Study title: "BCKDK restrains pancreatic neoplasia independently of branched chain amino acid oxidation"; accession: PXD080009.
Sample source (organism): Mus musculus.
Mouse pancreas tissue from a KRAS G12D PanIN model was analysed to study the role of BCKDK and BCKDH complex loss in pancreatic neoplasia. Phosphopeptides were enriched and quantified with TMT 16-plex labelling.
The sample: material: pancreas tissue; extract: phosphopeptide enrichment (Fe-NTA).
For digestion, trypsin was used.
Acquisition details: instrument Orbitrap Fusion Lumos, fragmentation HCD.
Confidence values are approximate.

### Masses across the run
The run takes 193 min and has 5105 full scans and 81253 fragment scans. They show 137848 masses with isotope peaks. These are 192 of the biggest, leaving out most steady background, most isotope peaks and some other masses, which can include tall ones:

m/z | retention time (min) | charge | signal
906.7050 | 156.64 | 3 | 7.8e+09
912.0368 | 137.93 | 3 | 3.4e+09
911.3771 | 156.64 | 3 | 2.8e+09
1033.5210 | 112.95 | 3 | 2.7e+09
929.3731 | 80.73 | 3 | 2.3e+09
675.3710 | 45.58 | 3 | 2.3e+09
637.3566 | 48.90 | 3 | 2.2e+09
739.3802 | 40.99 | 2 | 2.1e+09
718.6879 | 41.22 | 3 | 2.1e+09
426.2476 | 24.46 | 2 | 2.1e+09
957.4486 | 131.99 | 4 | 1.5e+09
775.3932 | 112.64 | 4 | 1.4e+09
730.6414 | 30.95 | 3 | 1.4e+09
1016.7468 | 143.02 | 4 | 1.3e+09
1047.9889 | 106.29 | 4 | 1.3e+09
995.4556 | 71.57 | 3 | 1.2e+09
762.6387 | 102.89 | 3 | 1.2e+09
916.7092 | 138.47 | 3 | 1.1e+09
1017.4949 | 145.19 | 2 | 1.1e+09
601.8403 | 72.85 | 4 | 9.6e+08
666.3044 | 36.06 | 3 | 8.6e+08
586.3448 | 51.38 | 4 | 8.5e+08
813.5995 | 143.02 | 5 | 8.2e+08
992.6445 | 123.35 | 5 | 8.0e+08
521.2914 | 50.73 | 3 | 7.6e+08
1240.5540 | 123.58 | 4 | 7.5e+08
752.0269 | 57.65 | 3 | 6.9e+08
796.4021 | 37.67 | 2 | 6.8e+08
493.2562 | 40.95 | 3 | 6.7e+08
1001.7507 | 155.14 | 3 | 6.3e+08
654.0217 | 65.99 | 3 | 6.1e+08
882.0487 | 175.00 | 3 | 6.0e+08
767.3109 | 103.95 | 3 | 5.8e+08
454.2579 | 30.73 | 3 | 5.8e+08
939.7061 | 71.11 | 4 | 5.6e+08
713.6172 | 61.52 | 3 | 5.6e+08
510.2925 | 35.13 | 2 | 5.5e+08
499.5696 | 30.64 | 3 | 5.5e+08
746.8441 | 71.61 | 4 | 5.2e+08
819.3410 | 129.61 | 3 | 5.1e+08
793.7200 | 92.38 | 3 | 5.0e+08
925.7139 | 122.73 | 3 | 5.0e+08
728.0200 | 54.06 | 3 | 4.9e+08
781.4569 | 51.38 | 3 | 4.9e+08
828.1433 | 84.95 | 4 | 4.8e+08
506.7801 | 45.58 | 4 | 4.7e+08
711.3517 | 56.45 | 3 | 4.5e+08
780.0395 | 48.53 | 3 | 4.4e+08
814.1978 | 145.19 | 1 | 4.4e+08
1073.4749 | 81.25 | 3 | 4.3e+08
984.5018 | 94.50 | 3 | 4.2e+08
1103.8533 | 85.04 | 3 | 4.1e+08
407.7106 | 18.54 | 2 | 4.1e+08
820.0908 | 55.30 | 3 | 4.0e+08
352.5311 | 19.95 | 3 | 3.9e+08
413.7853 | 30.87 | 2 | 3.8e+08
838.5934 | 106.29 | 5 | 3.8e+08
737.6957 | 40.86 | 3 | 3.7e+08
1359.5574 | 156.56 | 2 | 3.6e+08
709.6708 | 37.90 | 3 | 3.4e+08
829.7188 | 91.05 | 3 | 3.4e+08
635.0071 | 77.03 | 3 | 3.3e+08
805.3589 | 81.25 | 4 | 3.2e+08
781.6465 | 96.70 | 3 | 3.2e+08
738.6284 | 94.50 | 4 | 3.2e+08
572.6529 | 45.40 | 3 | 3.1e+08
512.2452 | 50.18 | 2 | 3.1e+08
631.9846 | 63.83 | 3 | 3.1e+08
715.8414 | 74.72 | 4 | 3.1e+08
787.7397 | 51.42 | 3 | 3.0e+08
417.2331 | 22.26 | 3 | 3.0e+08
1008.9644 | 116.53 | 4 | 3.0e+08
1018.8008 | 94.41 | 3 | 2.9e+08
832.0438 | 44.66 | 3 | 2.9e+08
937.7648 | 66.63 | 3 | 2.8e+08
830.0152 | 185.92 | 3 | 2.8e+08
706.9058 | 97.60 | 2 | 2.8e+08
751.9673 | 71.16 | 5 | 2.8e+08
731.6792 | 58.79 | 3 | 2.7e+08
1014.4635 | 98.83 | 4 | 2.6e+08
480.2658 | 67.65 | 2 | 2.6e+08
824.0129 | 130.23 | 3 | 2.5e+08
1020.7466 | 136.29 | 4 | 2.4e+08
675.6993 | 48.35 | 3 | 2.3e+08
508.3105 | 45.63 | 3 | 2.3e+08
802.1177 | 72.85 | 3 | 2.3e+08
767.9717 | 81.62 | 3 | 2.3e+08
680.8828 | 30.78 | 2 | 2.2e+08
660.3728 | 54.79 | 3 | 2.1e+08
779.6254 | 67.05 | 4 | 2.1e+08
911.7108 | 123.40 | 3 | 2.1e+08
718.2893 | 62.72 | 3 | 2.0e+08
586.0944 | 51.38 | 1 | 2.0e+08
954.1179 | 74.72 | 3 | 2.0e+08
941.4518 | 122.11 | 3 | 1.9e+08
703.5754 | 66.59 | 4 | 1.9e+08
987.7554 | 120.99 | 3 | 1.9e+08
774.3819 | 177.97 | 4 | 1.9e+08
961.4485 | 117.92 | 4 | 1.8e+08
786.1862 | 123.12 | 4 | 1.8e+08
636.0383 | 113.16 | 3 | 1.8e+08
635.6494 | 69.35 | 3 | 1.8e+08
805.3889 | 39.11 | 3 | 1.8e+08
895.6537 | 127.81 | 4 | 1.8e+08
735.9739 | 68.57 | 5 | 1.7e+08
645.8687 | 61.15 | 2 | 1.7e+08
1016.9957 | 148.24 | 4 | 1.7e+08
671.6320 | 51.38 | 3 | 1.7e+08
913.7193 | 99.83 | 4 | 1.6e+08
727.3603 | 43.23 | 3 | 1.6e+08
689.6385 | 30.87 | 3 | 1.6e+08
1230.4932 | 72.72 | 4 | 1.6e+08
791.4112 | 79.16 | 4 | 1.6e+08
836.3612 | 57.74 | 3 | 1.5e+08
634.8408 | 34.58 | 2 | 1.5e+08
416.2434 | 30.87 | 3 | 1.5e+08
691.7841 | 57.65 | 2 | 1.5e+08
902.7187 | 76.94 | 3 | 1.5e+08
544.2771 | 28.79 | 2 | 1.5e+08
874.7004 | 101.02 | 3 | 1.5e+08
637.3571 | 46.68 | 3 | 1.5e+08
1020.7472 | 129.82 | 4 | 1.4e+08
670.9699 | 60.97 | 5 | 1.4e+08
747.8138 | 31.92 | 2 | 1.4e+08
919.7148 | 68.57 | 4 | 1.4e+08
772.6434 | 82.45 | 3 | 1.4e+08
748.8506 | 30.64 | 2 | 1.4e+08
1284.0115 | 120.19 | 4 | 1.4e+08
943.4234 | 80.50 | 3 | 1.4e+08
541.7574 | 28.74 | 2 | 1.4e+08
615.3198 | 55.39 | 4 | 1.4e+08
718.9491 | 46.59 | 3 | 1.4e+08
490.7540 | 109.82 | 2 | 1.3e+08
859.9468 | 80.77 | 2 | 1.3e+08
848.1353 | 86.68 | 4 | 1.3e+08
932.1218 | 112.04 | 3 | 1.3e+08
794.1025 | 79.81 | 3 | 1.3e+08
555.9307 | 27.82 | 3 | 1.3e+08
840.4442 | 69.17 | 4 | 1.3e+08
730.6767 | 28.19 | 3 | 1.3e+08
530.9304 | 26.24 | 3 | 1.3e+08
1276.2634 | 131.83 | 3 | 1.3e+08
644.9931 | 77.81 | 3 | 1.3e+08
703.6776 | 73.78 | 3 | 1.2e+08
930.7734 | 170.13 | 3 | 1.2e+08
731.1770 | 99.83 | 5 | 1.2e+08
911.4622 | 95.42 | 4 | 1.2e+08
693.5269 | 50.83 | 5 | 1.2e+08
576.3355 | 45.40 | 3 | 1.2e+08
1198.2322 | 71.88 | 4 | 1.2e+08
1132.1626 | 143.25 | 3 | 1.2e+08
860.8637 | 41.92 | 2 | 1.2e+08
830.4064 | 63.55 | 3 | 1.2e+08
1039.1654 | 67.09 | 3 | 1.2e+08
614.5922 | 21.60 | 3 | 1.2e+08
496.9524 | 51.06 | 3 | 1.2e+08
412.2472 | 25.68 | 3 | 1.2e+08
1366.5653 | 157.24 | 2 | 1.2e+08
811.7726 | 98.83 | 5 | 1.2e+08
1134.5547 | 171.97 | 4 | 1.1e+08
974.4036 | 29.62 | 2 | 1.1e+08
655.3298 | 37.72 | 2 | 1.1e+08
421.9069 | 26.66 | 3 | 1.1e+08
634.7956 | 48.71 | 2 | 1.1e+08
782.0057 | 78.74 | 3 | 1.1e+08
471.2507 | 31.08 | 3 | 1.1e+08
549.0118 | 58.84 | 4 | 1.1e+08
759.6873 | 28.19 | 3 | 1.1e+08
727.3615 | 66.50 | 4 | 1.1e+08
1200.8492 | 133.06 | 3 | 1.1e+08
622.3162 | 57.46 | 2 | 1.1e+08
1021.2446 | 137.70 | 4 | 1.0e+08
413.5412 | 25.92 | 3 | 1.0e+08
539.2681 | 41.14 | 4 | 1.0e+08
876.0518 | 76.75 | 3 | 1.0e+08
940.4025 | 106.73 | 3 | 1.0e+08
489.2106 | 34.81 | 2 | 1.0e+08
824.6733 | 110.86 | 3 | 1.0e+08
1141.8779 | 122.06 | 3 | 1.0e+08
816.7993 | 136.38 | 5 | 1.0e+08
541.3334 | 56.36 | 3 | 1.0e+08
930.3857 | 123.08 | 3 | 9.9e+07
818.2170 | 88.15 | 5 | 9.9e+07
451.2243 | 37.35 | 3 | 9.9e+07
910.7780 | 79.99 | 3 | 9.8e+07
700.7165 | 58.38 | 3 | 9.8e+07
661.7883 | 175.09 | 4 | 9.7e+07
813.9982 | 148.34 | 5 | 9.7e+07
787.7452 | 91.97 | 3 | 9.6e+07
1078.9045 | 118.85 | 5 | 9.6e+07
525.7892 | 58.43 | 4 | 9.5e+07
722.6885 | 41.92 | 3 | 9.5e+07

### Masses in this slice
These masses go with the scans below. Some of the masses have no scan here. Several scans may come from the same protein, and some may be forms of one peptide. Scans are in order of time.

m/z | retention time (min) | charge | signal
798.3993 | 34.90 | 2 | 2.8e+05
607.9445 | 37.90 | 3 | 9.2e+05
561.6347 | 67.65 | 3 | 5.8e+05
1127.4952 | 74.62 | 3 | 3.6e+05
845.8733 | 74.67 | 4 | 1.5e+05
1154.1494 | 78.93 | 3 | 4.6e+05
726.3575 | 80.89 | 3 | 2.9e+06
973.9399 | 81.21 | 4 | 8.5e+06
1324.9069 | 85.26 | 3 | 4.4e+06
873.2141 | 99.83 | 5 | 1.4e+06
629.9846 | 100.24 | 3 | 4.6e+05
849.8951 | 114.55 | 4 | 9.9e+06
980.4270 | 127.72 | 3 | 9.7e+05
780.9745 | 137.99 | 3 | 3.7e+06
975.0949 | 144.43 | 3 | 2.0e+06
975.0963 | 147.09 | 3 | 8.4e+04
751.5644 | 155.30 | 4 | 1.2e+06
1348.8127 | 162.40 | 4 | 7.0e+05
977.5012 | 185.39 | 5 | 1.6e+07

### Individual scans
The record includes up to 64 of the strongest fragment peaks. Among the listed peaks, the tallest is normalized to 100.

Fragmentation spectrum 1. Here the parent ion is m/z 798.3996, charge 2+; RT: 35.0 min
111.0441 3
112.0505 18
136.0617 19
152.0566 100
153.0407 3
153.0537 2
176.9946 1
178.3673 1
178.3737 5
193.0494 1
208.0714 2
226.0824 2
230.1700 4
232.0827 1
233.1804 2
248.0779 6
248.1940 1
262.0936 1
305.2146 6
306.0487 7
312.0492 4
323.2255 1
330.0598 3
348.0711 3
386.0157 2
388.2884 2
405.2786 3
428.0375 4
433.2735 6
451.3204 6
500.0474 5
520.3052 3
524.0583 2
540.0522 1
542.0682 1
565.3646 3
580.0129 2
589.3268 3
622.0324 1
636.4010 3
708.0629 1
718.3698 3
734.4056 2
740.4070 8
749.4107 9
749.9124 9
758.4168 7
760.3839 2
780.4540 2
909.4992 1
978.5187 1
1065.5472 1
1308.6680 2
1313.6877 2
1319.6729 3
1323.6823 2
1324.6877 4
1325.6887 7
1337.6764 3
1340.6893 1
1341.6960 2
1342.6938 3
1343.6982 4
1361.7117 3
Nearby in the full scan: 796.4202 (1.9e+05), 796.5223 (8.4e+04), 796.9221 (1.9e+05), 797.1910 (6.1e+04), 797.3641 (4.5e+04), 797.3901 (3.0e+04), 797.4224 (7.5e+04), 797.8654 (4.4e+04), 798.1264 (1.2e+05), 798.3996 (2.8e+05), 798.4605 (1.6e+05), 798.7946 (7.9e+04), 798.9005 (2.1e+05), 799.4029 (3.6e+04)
Leading candidate: [TMTpro]-QSS[Phospho]EGSANK[TMTpro], 90%
What each peak is: cleaved tag 305.2146, a1 405.2786, b1 433.2735, y1 451.3204, b2 520.3052, y2 565.3646, b3-H3PO4 589.3268, y3 636.4010, b4-H3PO4 718.3698, precursor-H3PO4²⁺ 749.4107, precursor-H3PO4²⁺ iso1 749.9124, y5 780.4540, y6 909.4992, y7-H3PO4 978.5187, y8-H3PO4 1065.5472

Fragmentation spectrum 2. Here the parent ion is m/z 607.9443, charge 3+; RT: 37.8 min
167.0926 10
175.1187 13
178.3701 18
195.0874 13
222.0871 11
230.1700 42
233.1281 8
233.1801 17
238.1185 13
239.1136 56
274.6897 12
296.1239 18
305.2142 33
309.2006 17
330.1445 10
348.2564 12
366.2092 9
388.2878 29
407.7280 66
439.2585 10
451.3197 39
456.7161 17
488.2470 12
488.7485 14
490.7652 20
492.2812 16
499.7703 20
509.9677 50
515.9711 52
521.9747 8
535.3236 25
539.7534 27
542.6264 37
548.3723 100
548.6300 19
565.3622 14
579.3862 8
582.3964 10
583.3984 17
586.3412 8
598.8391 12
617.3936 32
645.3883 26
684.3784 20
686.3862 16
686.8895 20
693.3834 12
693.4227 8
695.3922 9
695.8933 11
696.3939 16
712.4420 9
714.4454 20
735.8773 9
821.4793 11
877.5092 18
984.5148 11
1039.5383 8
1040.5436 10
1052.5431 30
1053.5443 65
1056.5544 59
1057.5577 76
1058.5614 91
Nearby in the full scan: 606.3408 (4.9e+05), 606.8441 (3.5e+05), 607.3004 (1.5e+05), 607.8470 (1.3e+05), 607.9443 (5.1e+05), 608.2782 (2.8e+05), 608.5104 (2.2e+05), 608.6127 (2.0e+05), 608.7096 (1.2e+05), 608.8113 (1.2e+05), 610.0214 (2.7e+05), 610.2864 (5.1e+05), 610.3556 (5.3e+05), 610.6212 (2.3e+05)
Leading candidate: [TMTpro]-S[Phospho]NSRT[Phospho]PS[Phospho]PK[TMTpro], 75% or [TMTpro]-SNS[Phospho]RT[Phospho]PS[Phospho]PK[TMTpro], 15%
What each peak is, taking the likeliest candidate: y2²⁺ 274.6897, cleaved tag 305.2142, y3-H3PO4²⁺ 309.2006, b4-H3PO4²⁺ 366.2092, y1 451.3197, b5-H3PO4²⁺ 456.7161, y2 548.3723, y3-H3PO4 617.3936, y4-H3PO4 714.4454

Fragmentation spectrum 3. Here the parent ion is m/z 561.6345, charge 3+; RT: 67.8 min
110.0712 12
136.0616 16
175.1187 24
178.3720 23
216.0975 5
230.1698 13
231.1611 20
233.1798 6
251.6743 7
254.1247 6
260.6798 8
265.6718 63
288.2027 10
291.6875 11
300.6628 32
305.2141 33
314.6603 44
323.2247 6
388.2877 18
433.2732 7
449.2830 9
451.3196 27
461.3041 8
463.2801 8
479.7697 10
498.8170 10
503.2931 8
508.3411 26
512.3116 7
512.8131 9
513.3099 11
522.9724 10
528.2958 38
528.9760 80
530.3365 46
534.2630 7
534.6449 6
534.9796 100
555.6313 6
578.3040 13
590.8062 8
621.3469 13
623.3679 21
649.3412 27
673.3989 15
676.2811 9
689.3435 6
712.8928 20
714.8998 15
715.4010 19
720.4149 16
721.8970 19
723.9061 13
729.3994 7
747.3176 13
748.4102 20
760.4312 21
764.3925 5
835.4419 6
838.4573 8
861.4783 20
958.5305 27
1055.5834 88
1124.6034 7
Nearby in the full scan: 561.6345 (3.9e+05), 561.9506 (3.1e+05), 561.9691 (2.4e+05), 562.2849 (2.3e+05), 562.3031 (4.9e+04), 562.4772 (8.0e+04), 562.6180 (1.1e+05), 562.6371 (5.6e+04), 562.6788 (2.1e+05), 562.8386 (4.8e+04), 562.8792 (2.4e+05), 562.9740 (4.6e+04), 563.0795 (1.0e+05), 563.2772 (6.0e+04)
Leading candidate: [TMTpro]-RS[Phospho]PPTSGLQSLR, 99%
What each peak is: y1 175.1187, internal QS 216.0975, b1²⁺ 231.1611, b2-H3PO4²⁺ 265.6718, y2 288.2027, cleaved tag 305.2141, b2²⁺ 314.6603, y9²⁺ 479.7697, y4 503.2931, y10²⁺ 528.2958, precursor-H3PO4³⁺ 528.9760, b2-H3PO4 530.3365, b7²⁺ 534.2630, precursor-H2O³⁺ 555.6313, b8²⁺ 590.8062, y6 673.3989, b10-H2O²⁺ 689.3435, y7 760.4312, y8 861.4783, y9 958.5305, y10 1055.5834, y11-H3PO4 1124.6034

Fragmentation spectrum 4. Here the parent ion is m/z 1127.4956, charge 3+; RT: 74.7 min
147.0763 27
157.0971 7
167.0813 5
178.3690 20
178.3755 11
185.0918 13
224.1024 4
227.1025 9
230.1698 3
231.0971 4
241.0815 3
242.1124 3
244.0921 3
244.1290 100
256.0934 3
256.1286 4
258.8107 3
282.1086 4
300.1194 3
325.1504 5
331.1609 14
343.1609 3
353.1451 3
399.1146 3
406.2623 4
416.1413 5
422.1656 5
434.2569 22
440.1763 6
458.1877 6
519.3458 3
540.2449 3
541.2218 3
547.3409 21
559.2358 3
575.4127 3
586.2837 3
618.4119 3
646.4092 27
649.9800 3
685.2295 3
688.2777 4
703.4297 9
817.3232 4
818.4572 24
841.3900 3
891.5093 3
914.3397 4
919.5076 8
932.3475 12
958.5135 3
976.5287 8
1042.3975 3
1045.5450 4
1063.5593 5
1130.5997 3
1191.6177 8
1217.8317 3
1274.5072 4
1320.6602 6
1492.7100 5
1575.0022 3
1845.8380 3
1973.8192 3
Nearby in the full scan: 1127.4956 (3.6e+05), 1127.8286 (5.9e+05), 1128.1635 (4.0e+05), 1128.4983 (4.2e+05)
Leading candidate: [TMTpro]-ELVGDTGSQEGDNEQPSGSETEEDPSASPQ, 99%
What each peak is: y1 147.0763, internal VG 157.0971, internal PS-H2O 167.0813, internal PS 185.0918, internal PSG-H2O 224.1024, y2-NH3 227.1025, internal ET 231.0971, internal PSG 242.1124, internal NE 244.0921, y2 244.1290, internal PSA 256.1286, internal DPS-H2O 282.1086, internal DPS 300.1194, y3 331.1609, internal PSAS 343.1609, a1 406.2623, internal EGDN 416.1413, b1 434.2569, internal PSGSE 458.1877, a2 519.3458, b2 547.3409, internal PSGSET 559.2358, y6 586.2837, a3 618.4119, b3 646.4092, b4 703.4297, b5 818.4572, a6 891.5093, b6 919.5076, b7-H2O 958.5135, b7 976.5287, b8-H2O 1045.5450, b8 1063.5593, b9 1191.6177, b10 1320.6602, b12 1492.7100, b15-H2O 1845.8380

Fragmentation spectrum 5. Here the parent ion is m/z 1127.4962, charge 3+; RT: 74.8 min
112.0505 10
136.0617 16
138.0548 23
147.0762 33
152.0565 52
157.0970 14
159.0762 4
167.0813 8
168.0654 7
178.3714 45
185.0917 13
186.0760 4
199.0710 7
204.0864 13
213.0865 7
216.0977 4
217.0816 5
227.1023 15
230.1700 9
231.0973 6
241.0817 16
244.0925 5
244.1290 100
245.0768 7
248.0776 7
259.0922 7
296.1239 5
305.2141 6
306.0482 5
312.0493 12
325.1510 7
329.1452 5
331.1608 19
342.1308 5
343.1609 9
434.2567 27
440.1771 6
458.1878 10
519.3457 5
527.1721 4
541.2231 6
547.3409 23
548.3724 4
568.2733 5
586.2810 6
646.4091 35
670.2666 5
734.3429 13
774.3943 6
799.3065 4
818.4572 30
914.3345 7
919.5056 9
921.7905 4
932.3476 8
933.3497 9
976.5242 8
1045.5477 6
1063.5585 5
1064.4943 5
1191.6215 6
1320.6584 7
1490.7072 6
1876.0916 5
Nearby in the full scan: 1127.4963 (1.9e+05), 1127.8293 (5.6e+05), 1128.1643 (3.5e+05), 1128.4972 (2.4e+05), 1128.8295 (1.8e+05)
The same precursor as scan 4 and at about the same time. Shared peaks include scan 4's b7, b8, b9, b10, y1, y2, y3 and y6.
Leading candidate: [TMTpro]-ELVGDTGSQEGDNEQPSGSETEEDPSASPQ, 90%
What each peak is: y1 147.0762, internal VG 157.0970, internal TG 159.0762, internal PS-H2O 167.0813, internal PS 185.0917, internal DT-H2O 199.0710, internal DP 213.0865, internal SQ 216.0977, internal DT 217.0816, y2-NH3 227.1023, internal ET 231.0973, internal EE-H2O 241.0817, internal NE 244.0925, y2 244.1290, internal ED 245.0768, internal EE 259.0922, cleaved tag 305.2141, internal PSGS 329.1452, y3 331.1608, internal EDP 342.1308, internal PSAS 343.1609, b1 434.2567, internal PSGSE 458.1878, a2 519.3457, b2 547.3409, y6-H2O 568.2733, y6 586.2810, b3 646.4091, b5 818.4572, b6 919.5056, b7 976.5242, b8-H2O 1045.5477, b8 1063.5585, b9 1191.6215, b10 1320.6584

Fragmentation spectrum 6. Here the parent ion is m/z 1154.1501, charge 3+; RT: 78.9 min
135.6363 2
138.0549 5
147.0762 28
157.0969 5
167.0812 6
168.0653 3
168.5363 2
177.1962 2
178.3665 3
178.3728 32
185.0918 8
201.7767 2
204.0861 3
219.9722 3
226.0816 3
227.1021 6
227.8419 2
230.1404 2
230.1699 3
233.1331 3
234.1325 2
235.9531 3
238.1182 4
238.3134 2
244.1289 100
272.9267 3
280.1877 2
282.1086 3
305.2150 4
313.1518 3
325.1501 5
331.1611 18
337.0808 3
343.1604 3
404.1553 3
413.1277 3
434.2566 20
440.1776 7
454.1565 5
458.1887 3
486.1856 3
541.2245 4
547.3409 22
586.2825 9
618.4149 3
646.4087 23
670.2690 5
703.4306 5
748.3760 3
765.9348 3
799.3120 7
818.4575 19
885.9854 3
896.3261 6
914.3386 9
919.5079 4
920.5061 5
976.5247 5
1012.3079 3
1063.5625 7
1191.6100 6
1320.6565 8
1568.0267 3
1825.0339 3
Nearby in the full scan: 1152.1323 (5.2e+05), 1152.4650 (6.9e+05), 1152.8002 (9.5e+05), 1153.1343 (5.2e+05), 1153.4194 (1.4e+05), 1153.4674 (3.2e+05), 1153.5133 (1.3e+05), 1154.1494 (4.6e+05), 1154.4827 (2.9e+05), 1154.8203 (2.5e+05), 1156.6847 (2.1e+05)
Leading candidate: [TMTpro]-ELVGDTGSQEGDNEQPSGS[Phospho]ETEEDPSASPQ, 40% or [TMTpro]-ELVGDTGSQEGDNEQPS[Phospho]GSETEEDPSASPQ, 30% or [TMTpro]-ELVGDTGSQEGDNEQPSGSET[Phospho]EEDPSASPQ, 20%
What each peak is, taking the likeliest candidate: y1 147.0762, internal VG 157.0969, internal PS-H2O 167.0812, internal PS 185.0918, y2-NH3 227.1021, y2 244.1289, cleaved tag 305.2150, y3-H2O 313.1518, y3 331.1611, internal PSAS 343.1604, b1 434.2566, b2 547.3409, y6 586.2825, a3 618.4149, b3 646.4087, b4 703.4306, b5 818.4575, b6 919.5079, b7 976.5247, b8 1063.5625, b9 1191.6100, b10 1320.6565

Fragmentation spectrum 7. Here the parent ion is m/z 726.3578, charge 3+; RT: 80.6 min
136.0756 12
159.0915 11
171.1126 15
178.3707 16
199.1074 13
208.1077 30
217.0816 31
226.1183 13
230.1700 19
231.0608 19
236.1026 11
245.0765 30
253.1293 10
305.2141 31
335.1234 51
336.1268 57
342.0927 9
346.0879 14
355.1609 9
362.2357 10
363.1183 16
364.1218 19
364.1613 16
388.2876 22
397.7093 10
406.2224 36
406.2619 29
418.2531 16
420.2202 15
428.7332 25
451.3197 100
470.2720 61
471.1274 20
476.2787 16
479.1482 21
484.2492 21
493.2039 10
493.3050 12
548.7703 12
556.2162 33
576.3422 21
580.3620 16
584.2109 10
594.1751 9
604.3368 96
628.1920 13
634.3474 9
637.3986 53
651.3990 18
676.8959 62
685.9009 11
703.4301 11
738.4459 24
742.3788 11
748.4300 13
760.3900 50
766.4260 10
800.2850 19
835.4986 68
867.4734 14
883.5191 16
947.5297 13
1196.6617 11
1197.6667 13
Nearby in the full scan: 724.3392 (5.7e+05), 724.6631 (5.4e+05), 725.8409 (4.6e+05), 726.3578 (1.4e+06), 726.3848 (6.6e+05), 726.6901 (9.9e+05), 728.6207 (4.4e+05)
Leading candidate: [TMTpro]-GGGQS[Phospho]SPQEEPTWK[TMTpro] isolated at M+1, 90%
What each peak is: immonium W 159.0915, cleaved tag 305.2141, internal PQE 355.1609, b1 362.2357, y4²⁺ 418.2531, y1 451.3197, b3 476.2787, a4 576.3422, b4 604.3368, y2 637.3986, y3 738.4459, b6-H3PO4 760.3900, y4 835.4986

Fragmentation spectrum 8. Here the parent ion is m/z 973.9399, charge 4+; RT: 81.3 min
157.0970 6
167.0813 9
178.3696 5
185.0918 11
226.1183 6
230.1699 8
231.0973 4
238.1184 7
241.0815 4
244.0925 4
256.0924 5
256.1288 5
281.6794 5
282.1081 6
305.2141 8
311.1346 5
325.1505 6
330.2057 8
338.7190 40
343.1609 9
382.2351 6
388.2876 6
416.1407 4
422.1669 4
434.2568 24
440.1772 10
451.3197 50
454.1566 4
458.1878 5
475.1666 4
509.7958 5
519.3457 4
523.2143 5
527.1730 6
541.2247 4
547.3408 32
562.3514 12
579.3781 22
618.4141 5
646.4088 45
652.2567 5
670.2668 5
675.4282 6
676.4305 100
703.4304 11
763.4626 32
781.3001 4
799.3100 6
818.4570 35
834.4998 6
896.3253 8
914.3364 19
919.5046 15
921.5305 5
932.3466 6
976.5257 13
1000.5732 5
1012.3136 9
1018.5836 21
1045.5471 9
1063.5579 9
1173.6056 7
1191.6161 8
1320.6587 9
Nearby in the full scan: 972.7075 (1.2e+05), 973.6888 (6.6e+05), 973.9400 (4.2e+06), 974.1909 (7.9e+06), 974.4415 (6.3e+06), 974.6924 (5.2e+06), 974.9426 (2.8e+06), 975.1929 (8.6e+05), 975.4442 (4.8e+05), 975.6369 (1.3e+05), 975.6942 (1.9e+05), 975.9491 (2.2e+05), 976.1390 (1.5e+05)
Leading candidate: [TMTpro]-ELVGDTGSQEGDNEQPS[Phospho]GSETEEDPSASPQK[TMTpro], 40% or [TMTpro]-ELVGDTGSQEGDNEQPSGS[Phospho]ETEEDPSASPQK[TMTpro], 40% or [TMTpro]-ELVGDTGSQEGDNEQPSGSET[Phospho]EEDPSASPQK[TMTpro], 20%
What each peak is, taking the likeliest candidate: internal VG 157.0970, internal PS-H2O 167.0813, internal PS 185.0918, internal QP 226.1183, internal ET 231.0973, internal PSA-H2O 238.1184, internal NE 244.0925, internal PSA 256.1288, y2-NH3²⁺ 281.6794, cleaved tag 305.2141, y3-NH3²⁺ 330.2057, y3²⁺ 338.7190, internal PSAS 343.1609, y4²⁺ 382.2351, internal EGDN 416.1407, b1 434.2568, y1 451.3197, internal TEED 475.1666, y7²⁺ 509.7958, a2 519.3457, b2 547.3408, y2-NH3 562.3514, y2 579.3781, a3 618.4141, b3 646.4088, y3 676.4305, b4 703.4304, y4 763.4626, b5 818.4570, y5 834.4998, b6 919.5046, y6 921.5305, b7 976.5257, y7-H2O 1000.5732, y7 1018.5836, b8-H2O 1045.5471, b8 1063.5579, b9-H2O 1173.6056, b9 1191.6161, b10 1320.6587

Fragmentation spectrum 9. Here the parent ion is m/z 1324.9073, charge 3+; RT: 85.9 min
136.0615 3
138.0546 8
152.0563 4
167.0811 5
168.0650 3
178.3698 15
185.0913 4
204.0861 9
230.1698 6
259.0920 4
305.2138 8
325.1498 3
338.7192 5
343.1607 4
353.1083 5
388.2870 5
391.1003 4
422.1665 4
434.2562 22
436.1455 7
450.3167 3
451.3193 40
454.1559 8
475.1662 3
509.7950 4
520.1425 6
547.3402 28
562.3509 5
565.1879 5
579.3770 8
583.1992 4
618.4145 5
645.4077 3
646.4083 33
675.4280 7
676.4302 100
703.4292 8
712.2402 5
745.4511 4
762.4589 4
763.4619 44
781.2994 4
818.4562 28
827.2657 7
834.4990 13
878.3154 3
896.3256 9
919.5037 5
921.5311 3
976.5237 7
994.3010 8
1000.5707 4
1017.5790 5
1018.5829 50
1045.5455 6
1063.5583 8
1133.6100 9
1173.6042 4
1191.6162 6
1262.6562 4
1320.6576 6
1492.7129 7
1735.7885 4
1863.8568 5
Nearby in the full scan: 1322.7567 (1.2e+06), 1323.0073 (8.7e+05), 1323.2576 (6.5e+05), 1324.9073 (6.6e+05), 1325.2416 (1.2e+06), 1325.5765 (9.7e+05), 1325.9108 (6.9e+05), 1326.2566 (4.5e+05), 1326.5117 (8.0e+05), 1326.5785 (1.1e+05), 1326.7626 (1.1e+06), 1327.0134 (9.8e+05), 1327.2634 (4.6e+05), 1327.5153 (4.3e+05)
Leading candidate: [TMTpro]-ELVGDTGSQEGDNEQPS[Phospho]GS[Phospho]ETEEDPSASPQK[TMTpro], 50% or [TMTpro]-ELVGDTGSQEGDNEQPS[Phospho]GSET[Phospho]EEDPSASPQK[TMTpro], 25% or [TMTpro]-ELVGDTGSQEGDNEQPSGS[Phospho]ET[Phospho]EEDPSASPQK[TMTpro], 25%
What each peak is, taking the likeliest candidate: internal PS-H2O 167.0811, internal PS 185.0913, internal EE 259.0920, cleaved tag 305.2138, y3²⁺ 338.7192, internal PSAS 343.1607, b1 434.2562, y1 451.3193, internal TEED 475.1662, y7²⁺ 509.7950, b2 547.3402, y2-NH3 562.3509, y2 579.3770, a3 618.4145, b3 646.4083, y3 676.4302, b4 703.4292, y4-H2O 745.4511, y4 763.4619, b5 818.4562, y5 834.4990, b6 919.5037, y6 921.5311, b7 976.5237, y7-H2O 1000.5707, y7 1018.5829, b8-H2O 1045.5455, b8 1063.5583, y8 1133.6100, b9-H2O 1173.6042, b9 1191.6162, y9 1262.6562, b10 1320.6576, b12 1492.7129, b14 1735.7885, b15 1863.8568

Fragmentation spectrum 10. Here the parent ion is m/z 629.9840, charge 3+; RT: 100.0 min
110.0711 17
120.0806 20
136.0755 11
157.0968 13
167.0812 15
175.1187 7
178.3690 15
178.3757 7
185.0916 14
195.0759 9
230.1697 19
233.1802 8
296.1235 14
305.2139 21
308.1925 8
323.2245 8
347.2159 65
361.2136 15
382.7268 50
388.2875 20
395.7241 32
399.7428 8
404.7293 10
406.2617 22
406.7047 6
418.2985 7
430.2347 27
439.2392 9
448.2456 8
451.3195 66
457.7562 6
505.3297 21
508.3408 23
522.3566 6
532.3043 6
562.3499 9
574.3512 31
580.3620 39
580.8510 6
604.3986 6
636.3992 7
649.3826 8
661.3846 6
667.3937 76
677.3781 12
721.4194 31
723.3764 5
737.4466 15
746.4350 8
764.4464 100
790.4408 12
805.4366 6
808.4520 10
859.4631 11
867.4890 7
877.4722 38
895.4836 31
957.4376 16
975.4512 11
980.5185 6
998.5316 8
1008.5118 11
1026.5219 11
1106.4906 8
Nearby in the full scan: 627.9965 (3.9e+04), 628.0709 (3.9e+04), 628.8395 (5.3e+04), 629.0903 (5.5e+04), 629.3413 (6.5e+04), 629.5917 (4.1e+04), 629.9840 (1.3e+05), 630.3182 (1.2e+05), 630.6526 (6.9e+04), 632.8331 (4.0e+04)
Leading candidate: [TMTpro]-TVS[Phospho]FSSMPSEK[TMTpro], 98%
What each peak is: immonium F 120.0806, internal PS-CO 157.0968, internal PS-H2O 167.0812, internal PS 185.0916, cleaved tag 305.2139, y4²⁺ 382.7268, b1 406.2617, y5-H2O²⁺ 439.2392, y5²⁺ 448.2456, y1 451.3195, b2 505.3297, y2-H2O 562.3499, b3-H3PO4 574.3512, y2 580.3620, y3-H2O 649.3826, y3 667.3937, b4-H3PO4 721.4194, y4-H2O 746.4350, y4 764.4464, b5-H3PO4 808.4520, y5-H2O 877.4722, y5 895.4836, b6-H2O 975.4512, b7-H3PO4 1026.5219, b7-H2O 1106.4906

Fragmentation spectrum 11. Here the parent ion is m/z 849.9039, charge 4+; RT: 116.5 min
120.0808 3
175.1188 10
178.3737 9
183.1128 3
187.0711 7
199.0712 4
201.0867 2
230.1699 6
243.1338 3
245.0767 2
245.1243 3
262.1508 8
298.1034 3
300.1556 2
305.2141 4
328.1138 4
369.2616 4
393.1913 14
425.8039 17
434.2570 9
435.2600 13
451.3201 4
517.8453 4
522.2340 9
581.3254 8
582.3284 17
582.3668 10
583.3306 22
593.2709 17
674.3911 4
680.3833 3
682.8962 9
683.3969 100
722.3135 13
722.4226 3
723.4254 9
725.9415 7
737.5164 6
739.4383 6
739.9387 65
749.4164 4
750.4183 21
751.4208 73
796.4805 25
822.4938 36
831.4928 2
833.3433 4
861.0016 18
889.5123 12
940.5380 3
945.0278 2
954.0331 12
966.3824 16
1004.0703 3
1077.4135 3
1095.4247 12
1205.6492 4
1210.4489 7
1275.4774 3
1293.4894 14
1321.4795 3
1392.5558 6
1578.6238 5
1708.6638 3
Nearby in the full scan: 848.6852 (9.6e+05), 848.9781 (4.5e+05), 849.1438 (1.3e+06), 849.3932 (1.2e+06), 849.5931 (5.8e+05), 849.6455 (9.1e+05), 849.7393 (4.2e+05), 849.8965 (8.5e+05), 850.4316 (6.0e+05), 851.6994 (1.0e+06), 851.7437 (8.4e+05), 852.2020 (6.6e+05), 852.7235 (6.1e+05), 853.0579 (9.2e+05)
Leading candidate: [TMTpro]-K[TMTpro]LPSESDLLEGEVT[Phospho]DEDEEAEMSR, 99%
What each peak is: y1 175.1188, internal EG 187.0711, internal EA 201.0867, internal LE 243.1338, internal DE 245.0767, y2-NH3 245.1243, y2 262.1508, internal LEG 300.1556, cleaved tag 305.2141, b1²⁺ 369.2616, y3 393.1913, b2²⁺ 425.8039, b4²⁺ 517.8453, y4 522.2340, b5²⁺ 582.3668, y5 593.2709, b7-H2O²⁺ 674.3911, b7²⁺ 683.3969, y6 722.3135, b1 737.5164, b8²⁺ 739.9387, b9²⁺ 796.4805, y7-H2O 833.3433, b10²⁺ 861.0016, b11²⁺ 889.5123, b12-H2O²⁺ 945.0278, b12²⁺ 954.0331, y8 966.3824, y9-H2O 1077.4135, y9 1095.4247, y10 1210.4489, y11-H3PO4 1293.4894, y12-H3PO4 1392.5558, y14-H3PO4 1578.6238

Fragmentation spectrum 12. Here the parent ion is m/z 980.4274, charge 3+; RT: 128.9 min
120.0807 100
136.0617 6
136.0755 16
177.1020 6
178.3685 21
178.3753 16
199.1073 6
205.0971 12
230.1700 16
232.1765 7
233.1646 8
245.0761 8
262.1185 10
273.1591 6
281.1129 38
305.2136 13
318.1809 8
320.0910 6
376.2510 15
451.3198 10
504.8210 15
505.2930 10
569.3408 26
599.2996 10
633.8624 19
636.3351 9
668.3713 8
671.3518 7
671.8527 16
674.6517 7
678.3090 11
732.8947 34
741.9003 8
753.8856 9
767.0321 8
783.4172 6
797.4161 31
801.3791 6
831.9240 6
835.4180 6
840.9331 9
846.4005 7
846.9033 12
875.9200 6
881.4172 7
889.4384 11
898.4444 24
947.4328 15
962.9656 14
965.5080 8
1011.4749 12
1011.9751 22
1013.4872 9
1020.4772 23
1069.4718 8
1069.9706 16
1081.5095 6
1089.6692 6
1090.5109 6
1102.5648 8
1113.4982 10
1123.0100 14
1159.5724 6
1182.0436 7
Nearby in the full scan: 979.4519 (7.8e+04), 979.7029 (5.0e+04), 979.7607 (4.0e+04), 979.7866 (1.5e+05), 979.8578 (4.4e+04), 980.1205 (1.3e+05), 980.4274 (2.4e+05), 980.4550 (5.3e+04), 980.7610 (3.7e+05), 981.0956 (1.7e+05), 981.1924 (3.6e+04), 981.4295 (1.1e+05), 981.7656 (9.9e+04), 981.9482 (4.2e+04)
Leading candidate: [TMTpro]-AEAK[TMTpro]EES[Phospho]EESDEDM[Oxidation]GFGLFD, 99%
What each peak is: immonium F 120.0807, internal GF-CO 177.1020, internal GF 205.0971, internal DE 245.0761, internal GFG 262.1185, y2 281.1129, cleaved tag 305.2136, internal FGL 318.1809, internal DM[Oxidation]G 320.0910, b1 376.2510, b4²⁺ 504.8210, b2 505.2930, b5²⁺ 569.3408, b6²⁺ 633.8624, b7-H3PO4²⁺ 668.3713, b8-H3PO4²⁺ 732.8947, b9-H3PO4²⁺ 797.4161, b10-H3PO4²⁺ 840.9331, b9²⁺ 846.4005, b9²⁺ iso1 846.9033, b11-H3PO4²⁺ 898.4444, b11²⁺ 947.4328, b12-H3PO4²⁺ 962.9656, b13-H3PO4²⁺ 1020.4772, b13²⁺ 1069.4718, b13²⁺ iso1 1069.9706

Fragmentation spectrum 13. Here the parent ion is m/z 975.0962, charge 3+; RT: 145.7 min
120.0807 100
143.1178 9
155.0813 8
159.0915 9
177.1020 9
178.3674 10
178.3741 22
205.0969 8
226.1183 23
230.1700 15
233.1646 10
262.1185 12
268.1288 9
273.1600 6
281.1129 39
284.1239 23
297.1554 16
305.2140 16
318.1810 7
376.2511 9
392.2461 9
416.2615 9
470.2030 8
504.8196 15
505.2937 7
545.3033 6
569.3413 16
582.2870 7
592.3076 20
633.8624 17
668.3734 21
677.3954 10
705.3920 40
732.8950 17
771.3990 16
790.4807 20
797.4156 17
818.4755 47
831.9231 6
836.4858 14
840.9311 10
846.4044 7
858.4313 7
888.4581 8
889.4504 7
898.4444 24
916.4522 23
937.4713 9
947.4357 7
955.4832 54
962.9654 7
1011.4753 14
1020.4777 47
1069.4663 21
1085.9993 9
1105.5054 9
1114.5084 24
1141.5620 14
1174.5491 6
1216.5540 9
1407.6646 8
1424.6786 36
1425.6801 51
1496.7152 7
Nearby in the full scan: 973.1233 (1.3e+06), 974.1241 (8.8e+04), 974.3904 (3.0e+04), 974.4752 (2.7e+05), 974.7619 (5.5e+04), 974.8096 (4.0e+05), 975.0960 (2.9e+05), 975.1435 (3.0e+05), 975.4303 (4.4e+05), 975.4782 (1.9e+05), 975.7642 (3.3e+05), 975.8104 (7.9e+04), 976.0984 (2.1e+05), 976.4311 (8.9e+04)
Against scan 12, the neutral mass is about 15.99 Da lighter. Shared peaks include that scan's b2, b4²⁺, b5²⁺, b6²⁺, b9²⁺, b11²⁺, b13²⁺ and y2.
Leading candidate: [TMTpro]-AEAK[TMTpro]EES[Phospho]EESDEDMGFGLFD, 99%
What each peak is: immonium F 120.0807, internal GFG 262.1185, y2 281.1129, cleaved tag 305.2140, internal FGL 318.1810, b1 376.2511, b4²⁺ 504.8196, b2 505.2937, b5²⁺ 569.3413, b6²⁺ 633.8624, b7-H3PO4²⁺ 668.3734, b8-H3PO4²⁺ 732.8950, b9-H3PO4²⁺ 797.4156, b10-H3PO4²⁺ 840.9311, b9²⁺ 846.4044, b11-H3PO4²⁺ 898.4444, b11²⁺ 947.4357, b12-H3PO4²⁺ 962.9654, b13-H3PO4²⁺ 1020.4777, b13²⁺ 1069.4663, b14-H3PO4²⁺ 1085.9993, b15-H3PO4²⁺ 1114.5084, b17-H3PO4²⁺ 1216.5540

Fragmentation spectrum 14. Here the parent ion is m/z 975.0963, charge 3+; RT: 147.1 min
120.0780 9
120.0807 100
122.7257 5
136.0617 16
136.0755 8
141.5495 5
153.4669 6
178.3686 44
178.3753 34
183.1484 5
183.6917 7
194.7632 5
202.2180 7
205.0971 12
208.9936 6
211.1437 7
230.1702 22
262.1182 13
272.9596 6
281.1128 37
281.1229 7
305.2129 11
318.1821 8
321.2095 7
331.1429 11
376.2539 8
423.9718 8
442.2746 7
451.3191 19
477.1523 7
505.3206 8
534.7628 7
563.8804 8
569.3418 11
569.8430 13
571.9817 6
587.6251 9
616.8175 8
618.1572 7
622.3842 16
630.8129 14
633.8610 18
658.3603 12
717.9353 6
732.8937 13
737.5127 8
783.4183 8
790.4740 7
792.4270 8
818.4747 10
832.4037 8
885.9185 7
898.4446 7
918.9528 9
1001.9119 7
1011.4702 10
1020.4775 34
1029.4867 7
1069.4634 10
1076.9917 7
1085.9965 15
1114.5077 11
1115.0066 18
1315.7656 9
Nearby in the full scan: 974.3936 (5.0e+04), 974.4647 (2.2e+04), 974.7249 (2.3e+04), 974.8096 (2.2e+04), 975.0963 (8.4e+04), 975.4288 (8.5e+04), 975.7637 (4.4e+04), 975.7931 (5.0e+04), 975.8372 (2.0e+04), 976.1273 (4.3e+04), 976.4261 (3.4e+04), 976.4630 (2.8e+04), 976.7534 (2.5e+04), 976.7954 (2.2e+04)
Same precursor as scan 13. The peaks in common include that scan's b1, b5²⁺, b6²⁺, b13²⁺ and y2.
Leading candidate: [TMTpro]-AEAK[TMTpro]EES[Phospho]EESDEDMGFGLFD, 85%
What each peak is: immonium F 120.0807, internal GFG 262.1182, y2 281.1128, cleaved tag 305.2129, internal FGL 318.1821, b1 376.2539, b5²⁺ 569.3418, b5²⁺ iso1 569.8430, b6²⁺ 633.8610, b8-H3PO4²⁺ 732.8937, b11-H3PO4²⁺ 898.4446, b13-H3PO4²⁺ 1020.4775, b13²⁺ 1069.4634, b14-H3PO4²⁺ 1085.9965, b15-H3PO4²⁺ 1114.5077, b15-H3PO4²⁺ iso1 1115.0066

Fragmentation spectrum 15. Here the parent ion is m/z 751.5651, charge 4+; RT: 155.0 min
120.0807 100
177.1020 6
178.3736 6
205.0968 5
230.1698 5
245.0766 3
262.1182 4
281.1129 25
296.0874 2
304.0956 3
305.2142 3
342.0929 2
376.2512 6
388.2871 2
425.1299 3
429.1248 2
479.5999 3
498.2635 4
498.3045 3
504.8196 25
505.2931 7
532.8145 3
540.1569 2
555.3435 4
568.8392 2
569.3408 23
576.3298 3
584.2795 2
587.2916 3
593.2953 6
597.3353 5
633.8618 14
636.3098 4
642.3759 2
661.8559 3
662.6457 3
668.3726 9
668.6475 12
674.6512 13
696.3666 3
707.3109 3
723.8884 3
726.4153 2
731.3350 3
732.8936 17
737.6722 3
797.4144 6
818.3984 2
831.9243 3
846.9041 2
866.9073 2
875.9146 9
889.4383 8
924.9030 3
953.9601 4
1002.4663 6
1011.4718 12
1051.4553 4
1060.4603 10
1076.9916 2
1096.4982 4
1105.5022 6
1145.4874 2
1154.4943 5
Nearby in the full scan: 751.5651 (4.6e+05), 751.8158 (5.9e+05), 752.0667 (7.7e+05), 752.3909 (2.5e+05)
Compared with scan 14, this peptide measures about 79.96 Da heavier. Shared peaks include that scan's b1, b5²⁺, b6²⁺ and y2.
Leading candidate: [TMTpro]-AEAK[TMTpro]EES[Phospho]EES[Phospho]DEDMGFGLFD, 99%
What each peak is: immonium F 120.0807, internal GF-CO 177.1020, internal GF 205.0968, internal DE 245.0766, internal GFG 262.1182, y2 281.1129, internal DMG 304.0956, cleaved tag 305.2142, b1 376.2512, b4²⁺ 504.8196, b2 505.2931, b5²⁺ 569.3408, b3 576.3298, b6²⁺ 633.8618, b7-H3PO4²⁺ 668.3726, b8-H3PO4²⁺ 732.8936, b9-H3PO4²⁺ 797.4144, b13-H3PO4²⁺ 1060.4603, b15-H3PO4²⁺ 1154.4943

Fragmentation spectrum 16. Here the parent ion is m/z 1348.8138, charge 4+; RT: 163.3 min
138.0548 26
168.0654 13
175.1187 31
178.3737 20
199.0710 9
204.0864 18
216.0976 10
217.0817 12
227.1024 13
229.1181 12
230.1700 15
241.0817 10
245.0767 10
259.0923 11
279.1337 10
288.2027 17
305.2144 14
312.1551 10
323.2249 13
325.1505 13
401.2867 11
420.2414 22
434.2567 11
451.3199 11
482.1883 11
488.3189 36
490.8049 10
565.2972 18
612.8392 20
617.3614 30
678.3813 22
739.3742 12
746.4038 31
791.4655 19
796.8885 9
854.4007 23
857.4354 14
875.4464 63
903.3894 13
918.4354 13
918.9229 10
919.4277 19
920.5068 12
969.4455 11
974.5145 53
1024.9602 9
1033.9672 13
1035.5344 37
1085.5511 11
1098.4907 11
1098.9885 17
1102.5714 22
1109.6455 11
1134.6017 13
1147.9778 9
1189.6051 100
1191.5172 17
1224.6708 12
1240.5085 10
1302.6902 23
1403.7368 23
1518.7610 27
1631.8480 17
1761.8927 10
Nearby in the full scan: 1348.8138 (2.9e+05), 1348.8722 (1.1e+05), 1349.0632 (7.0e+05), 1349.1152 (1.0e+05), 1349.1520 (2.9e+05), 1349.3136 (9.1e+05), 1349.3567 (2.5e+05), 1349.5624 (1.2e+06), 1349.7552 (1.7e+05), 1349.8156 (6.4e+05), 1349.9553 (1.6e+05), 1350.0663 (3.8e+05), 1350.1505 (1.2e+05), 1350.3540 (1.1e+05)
Leading candidate: [TMTpro]-DK[TMTpro]QEDS[Phospho]S[Phospho]DDDETEEGEVEDENSS[Phospho]DVELDTLSQVEEESLLR, 40% or [TMTpro]-DK[TMTpro]QEDS[Phospho]S[Phospho]DDDETEEGEVEDENS[Phospho]SDVELDTLSQVEEESLLR, 40%
What each peak is, taking the likeliest candidate: y1 175.1187, internal DT-H2O 199.0710, internal SQ 216.0976, internal DT 217.0817, internal EV 229.1181, internal EE-H2O 241.0817, internal ED 245.0767, internal EE 259.0923, y2 288.2027, cleaved tag 305.2144, y3 401.2867, b1 420.2414, y4 488.3189, b3²⁺ 490.8049, b5²⁺ 612.8392, y5 617.3614, y6 746.4038, y7-H2O 857.4354, y7 875.4464, b10-H3PO4²⁺ 903.3894, y8 974.5145, y9-NH3 1085.5511, y9 1102.5714, b4 1109.6455, y10 1189.6051, b5 1224.6708, b16-H3PO4²⁺ 1240.5085, y11 1302.6902, y12 1403.7368, y13 1518.7610, y14 1631.8480

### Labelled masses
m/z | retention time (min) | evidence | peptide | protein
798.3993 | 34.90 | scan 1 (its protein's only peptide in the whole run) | [TMTpro]-QSS[Phospho]EGSANK[TMTpro] | Errfi1 (rests on one peptide)
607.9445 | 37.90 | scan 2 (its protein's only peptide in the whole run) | [TMTpro]-S[Phospho]NSRT[Phospho]PS[Phospho]PK[TMTpro] (site uncertain) | Errfi1 (rests on one peptide)
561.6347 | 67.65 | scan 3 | [TMTpro]-RS[Phospho]PPTSGLQSLR | Fosl2
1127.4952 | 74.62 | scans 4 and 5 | [TMTpro]-ELVGDTGSQEGDNEQPSGSETEEDPSASPQ | Smim13
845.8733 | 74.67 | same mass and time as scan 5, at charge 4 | [TMTpro]-ELVGDTGSQEGDNEQPSGSETEEDPSASPQ | Smim13
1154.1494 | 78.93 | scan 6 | [TMTpro]-ELVGDTGSQEGDNEQPSGS[Phospho]ETEEDPSASPQ (site uncertain) | Smim13
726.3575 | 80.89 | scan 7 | [TMTpro]-GGGQS[Phospho]SPQEEPTWK[TMTpro] isolated at M+1 | Cwc22
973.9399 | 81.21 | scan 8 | [TMTpro]-ELVGDTGSQEGDNEQPS[Phospho]GSETEEDPSASPQK[TMTpro] (site uncertain) | Smim13
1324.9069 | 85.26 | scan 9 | [TMTpro]-ELVGDTGSQEGDNEQPS[Phospho]GS[Phospho]ETEEDPSASPQK[TMTpro] (site uncertain) | Smim13
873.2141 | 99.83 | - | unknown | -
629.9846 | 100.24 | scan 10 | [TMTpro]-TVS[Phospho]FSSMPSEK[TMTpro] | Plcl1
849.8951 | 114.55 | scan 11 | [TMTpro]-K[TMTpro]LPSESDLLEGEVT[Phospho]DEDEEAEMSR | Plcl1
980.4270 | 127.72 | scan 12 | [TMTpro]-AEAK[TMTpro]EES[Phospho]EESDEDM[Oxidation]GFGLFD | Rplp0
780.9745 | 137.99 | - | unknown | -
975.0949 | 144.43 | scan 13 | [TMTpro]-AEAK[TMTpro]EES[Phospho]EESDEDMGFGLFD | Rplp0
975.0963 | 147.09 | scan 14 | [TMTpro]-AEAK[TMTpro]EES[Phospho]EESDEDMGFGLFD | Rplp0
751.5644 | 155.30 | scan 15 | [TMTpro]-AEAK[TMTpro]EES[Phospho]EES[Phospho]DEDMGFGLFD | Rplp0
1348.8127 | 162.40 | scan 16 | [TMTpro]-DK[TMTpro]QEDS[Phospho]S[Phospho]DDDETEEGEVEDENSS[Phospho]DVELDTLSQVEEESLLR (only a guess) | Ncbp3, if the peptide is right
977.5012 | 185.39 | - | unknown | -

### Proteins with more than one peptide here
- Scans 1 and 2: 2 peptides of ERBB receptor feedback inhibitor 1 (Errfi1, Q99JZ7). These scans cover residues 327-335 and 366-374 of its 461 residues.
- Scans 4, 5, 6, 8 and 9: 2 peptides of Small integral membrane protein 13 (Smim13, E9Q942). These scans cover residues 43-73 of its 88 residues.
- Scans 10 and 11: 2 peptides of Inactive phospholipase C-like protein 1 (Plcl1, Q3USB7). These scans cover residues 94-104 and 544-567 of its 1096 residues.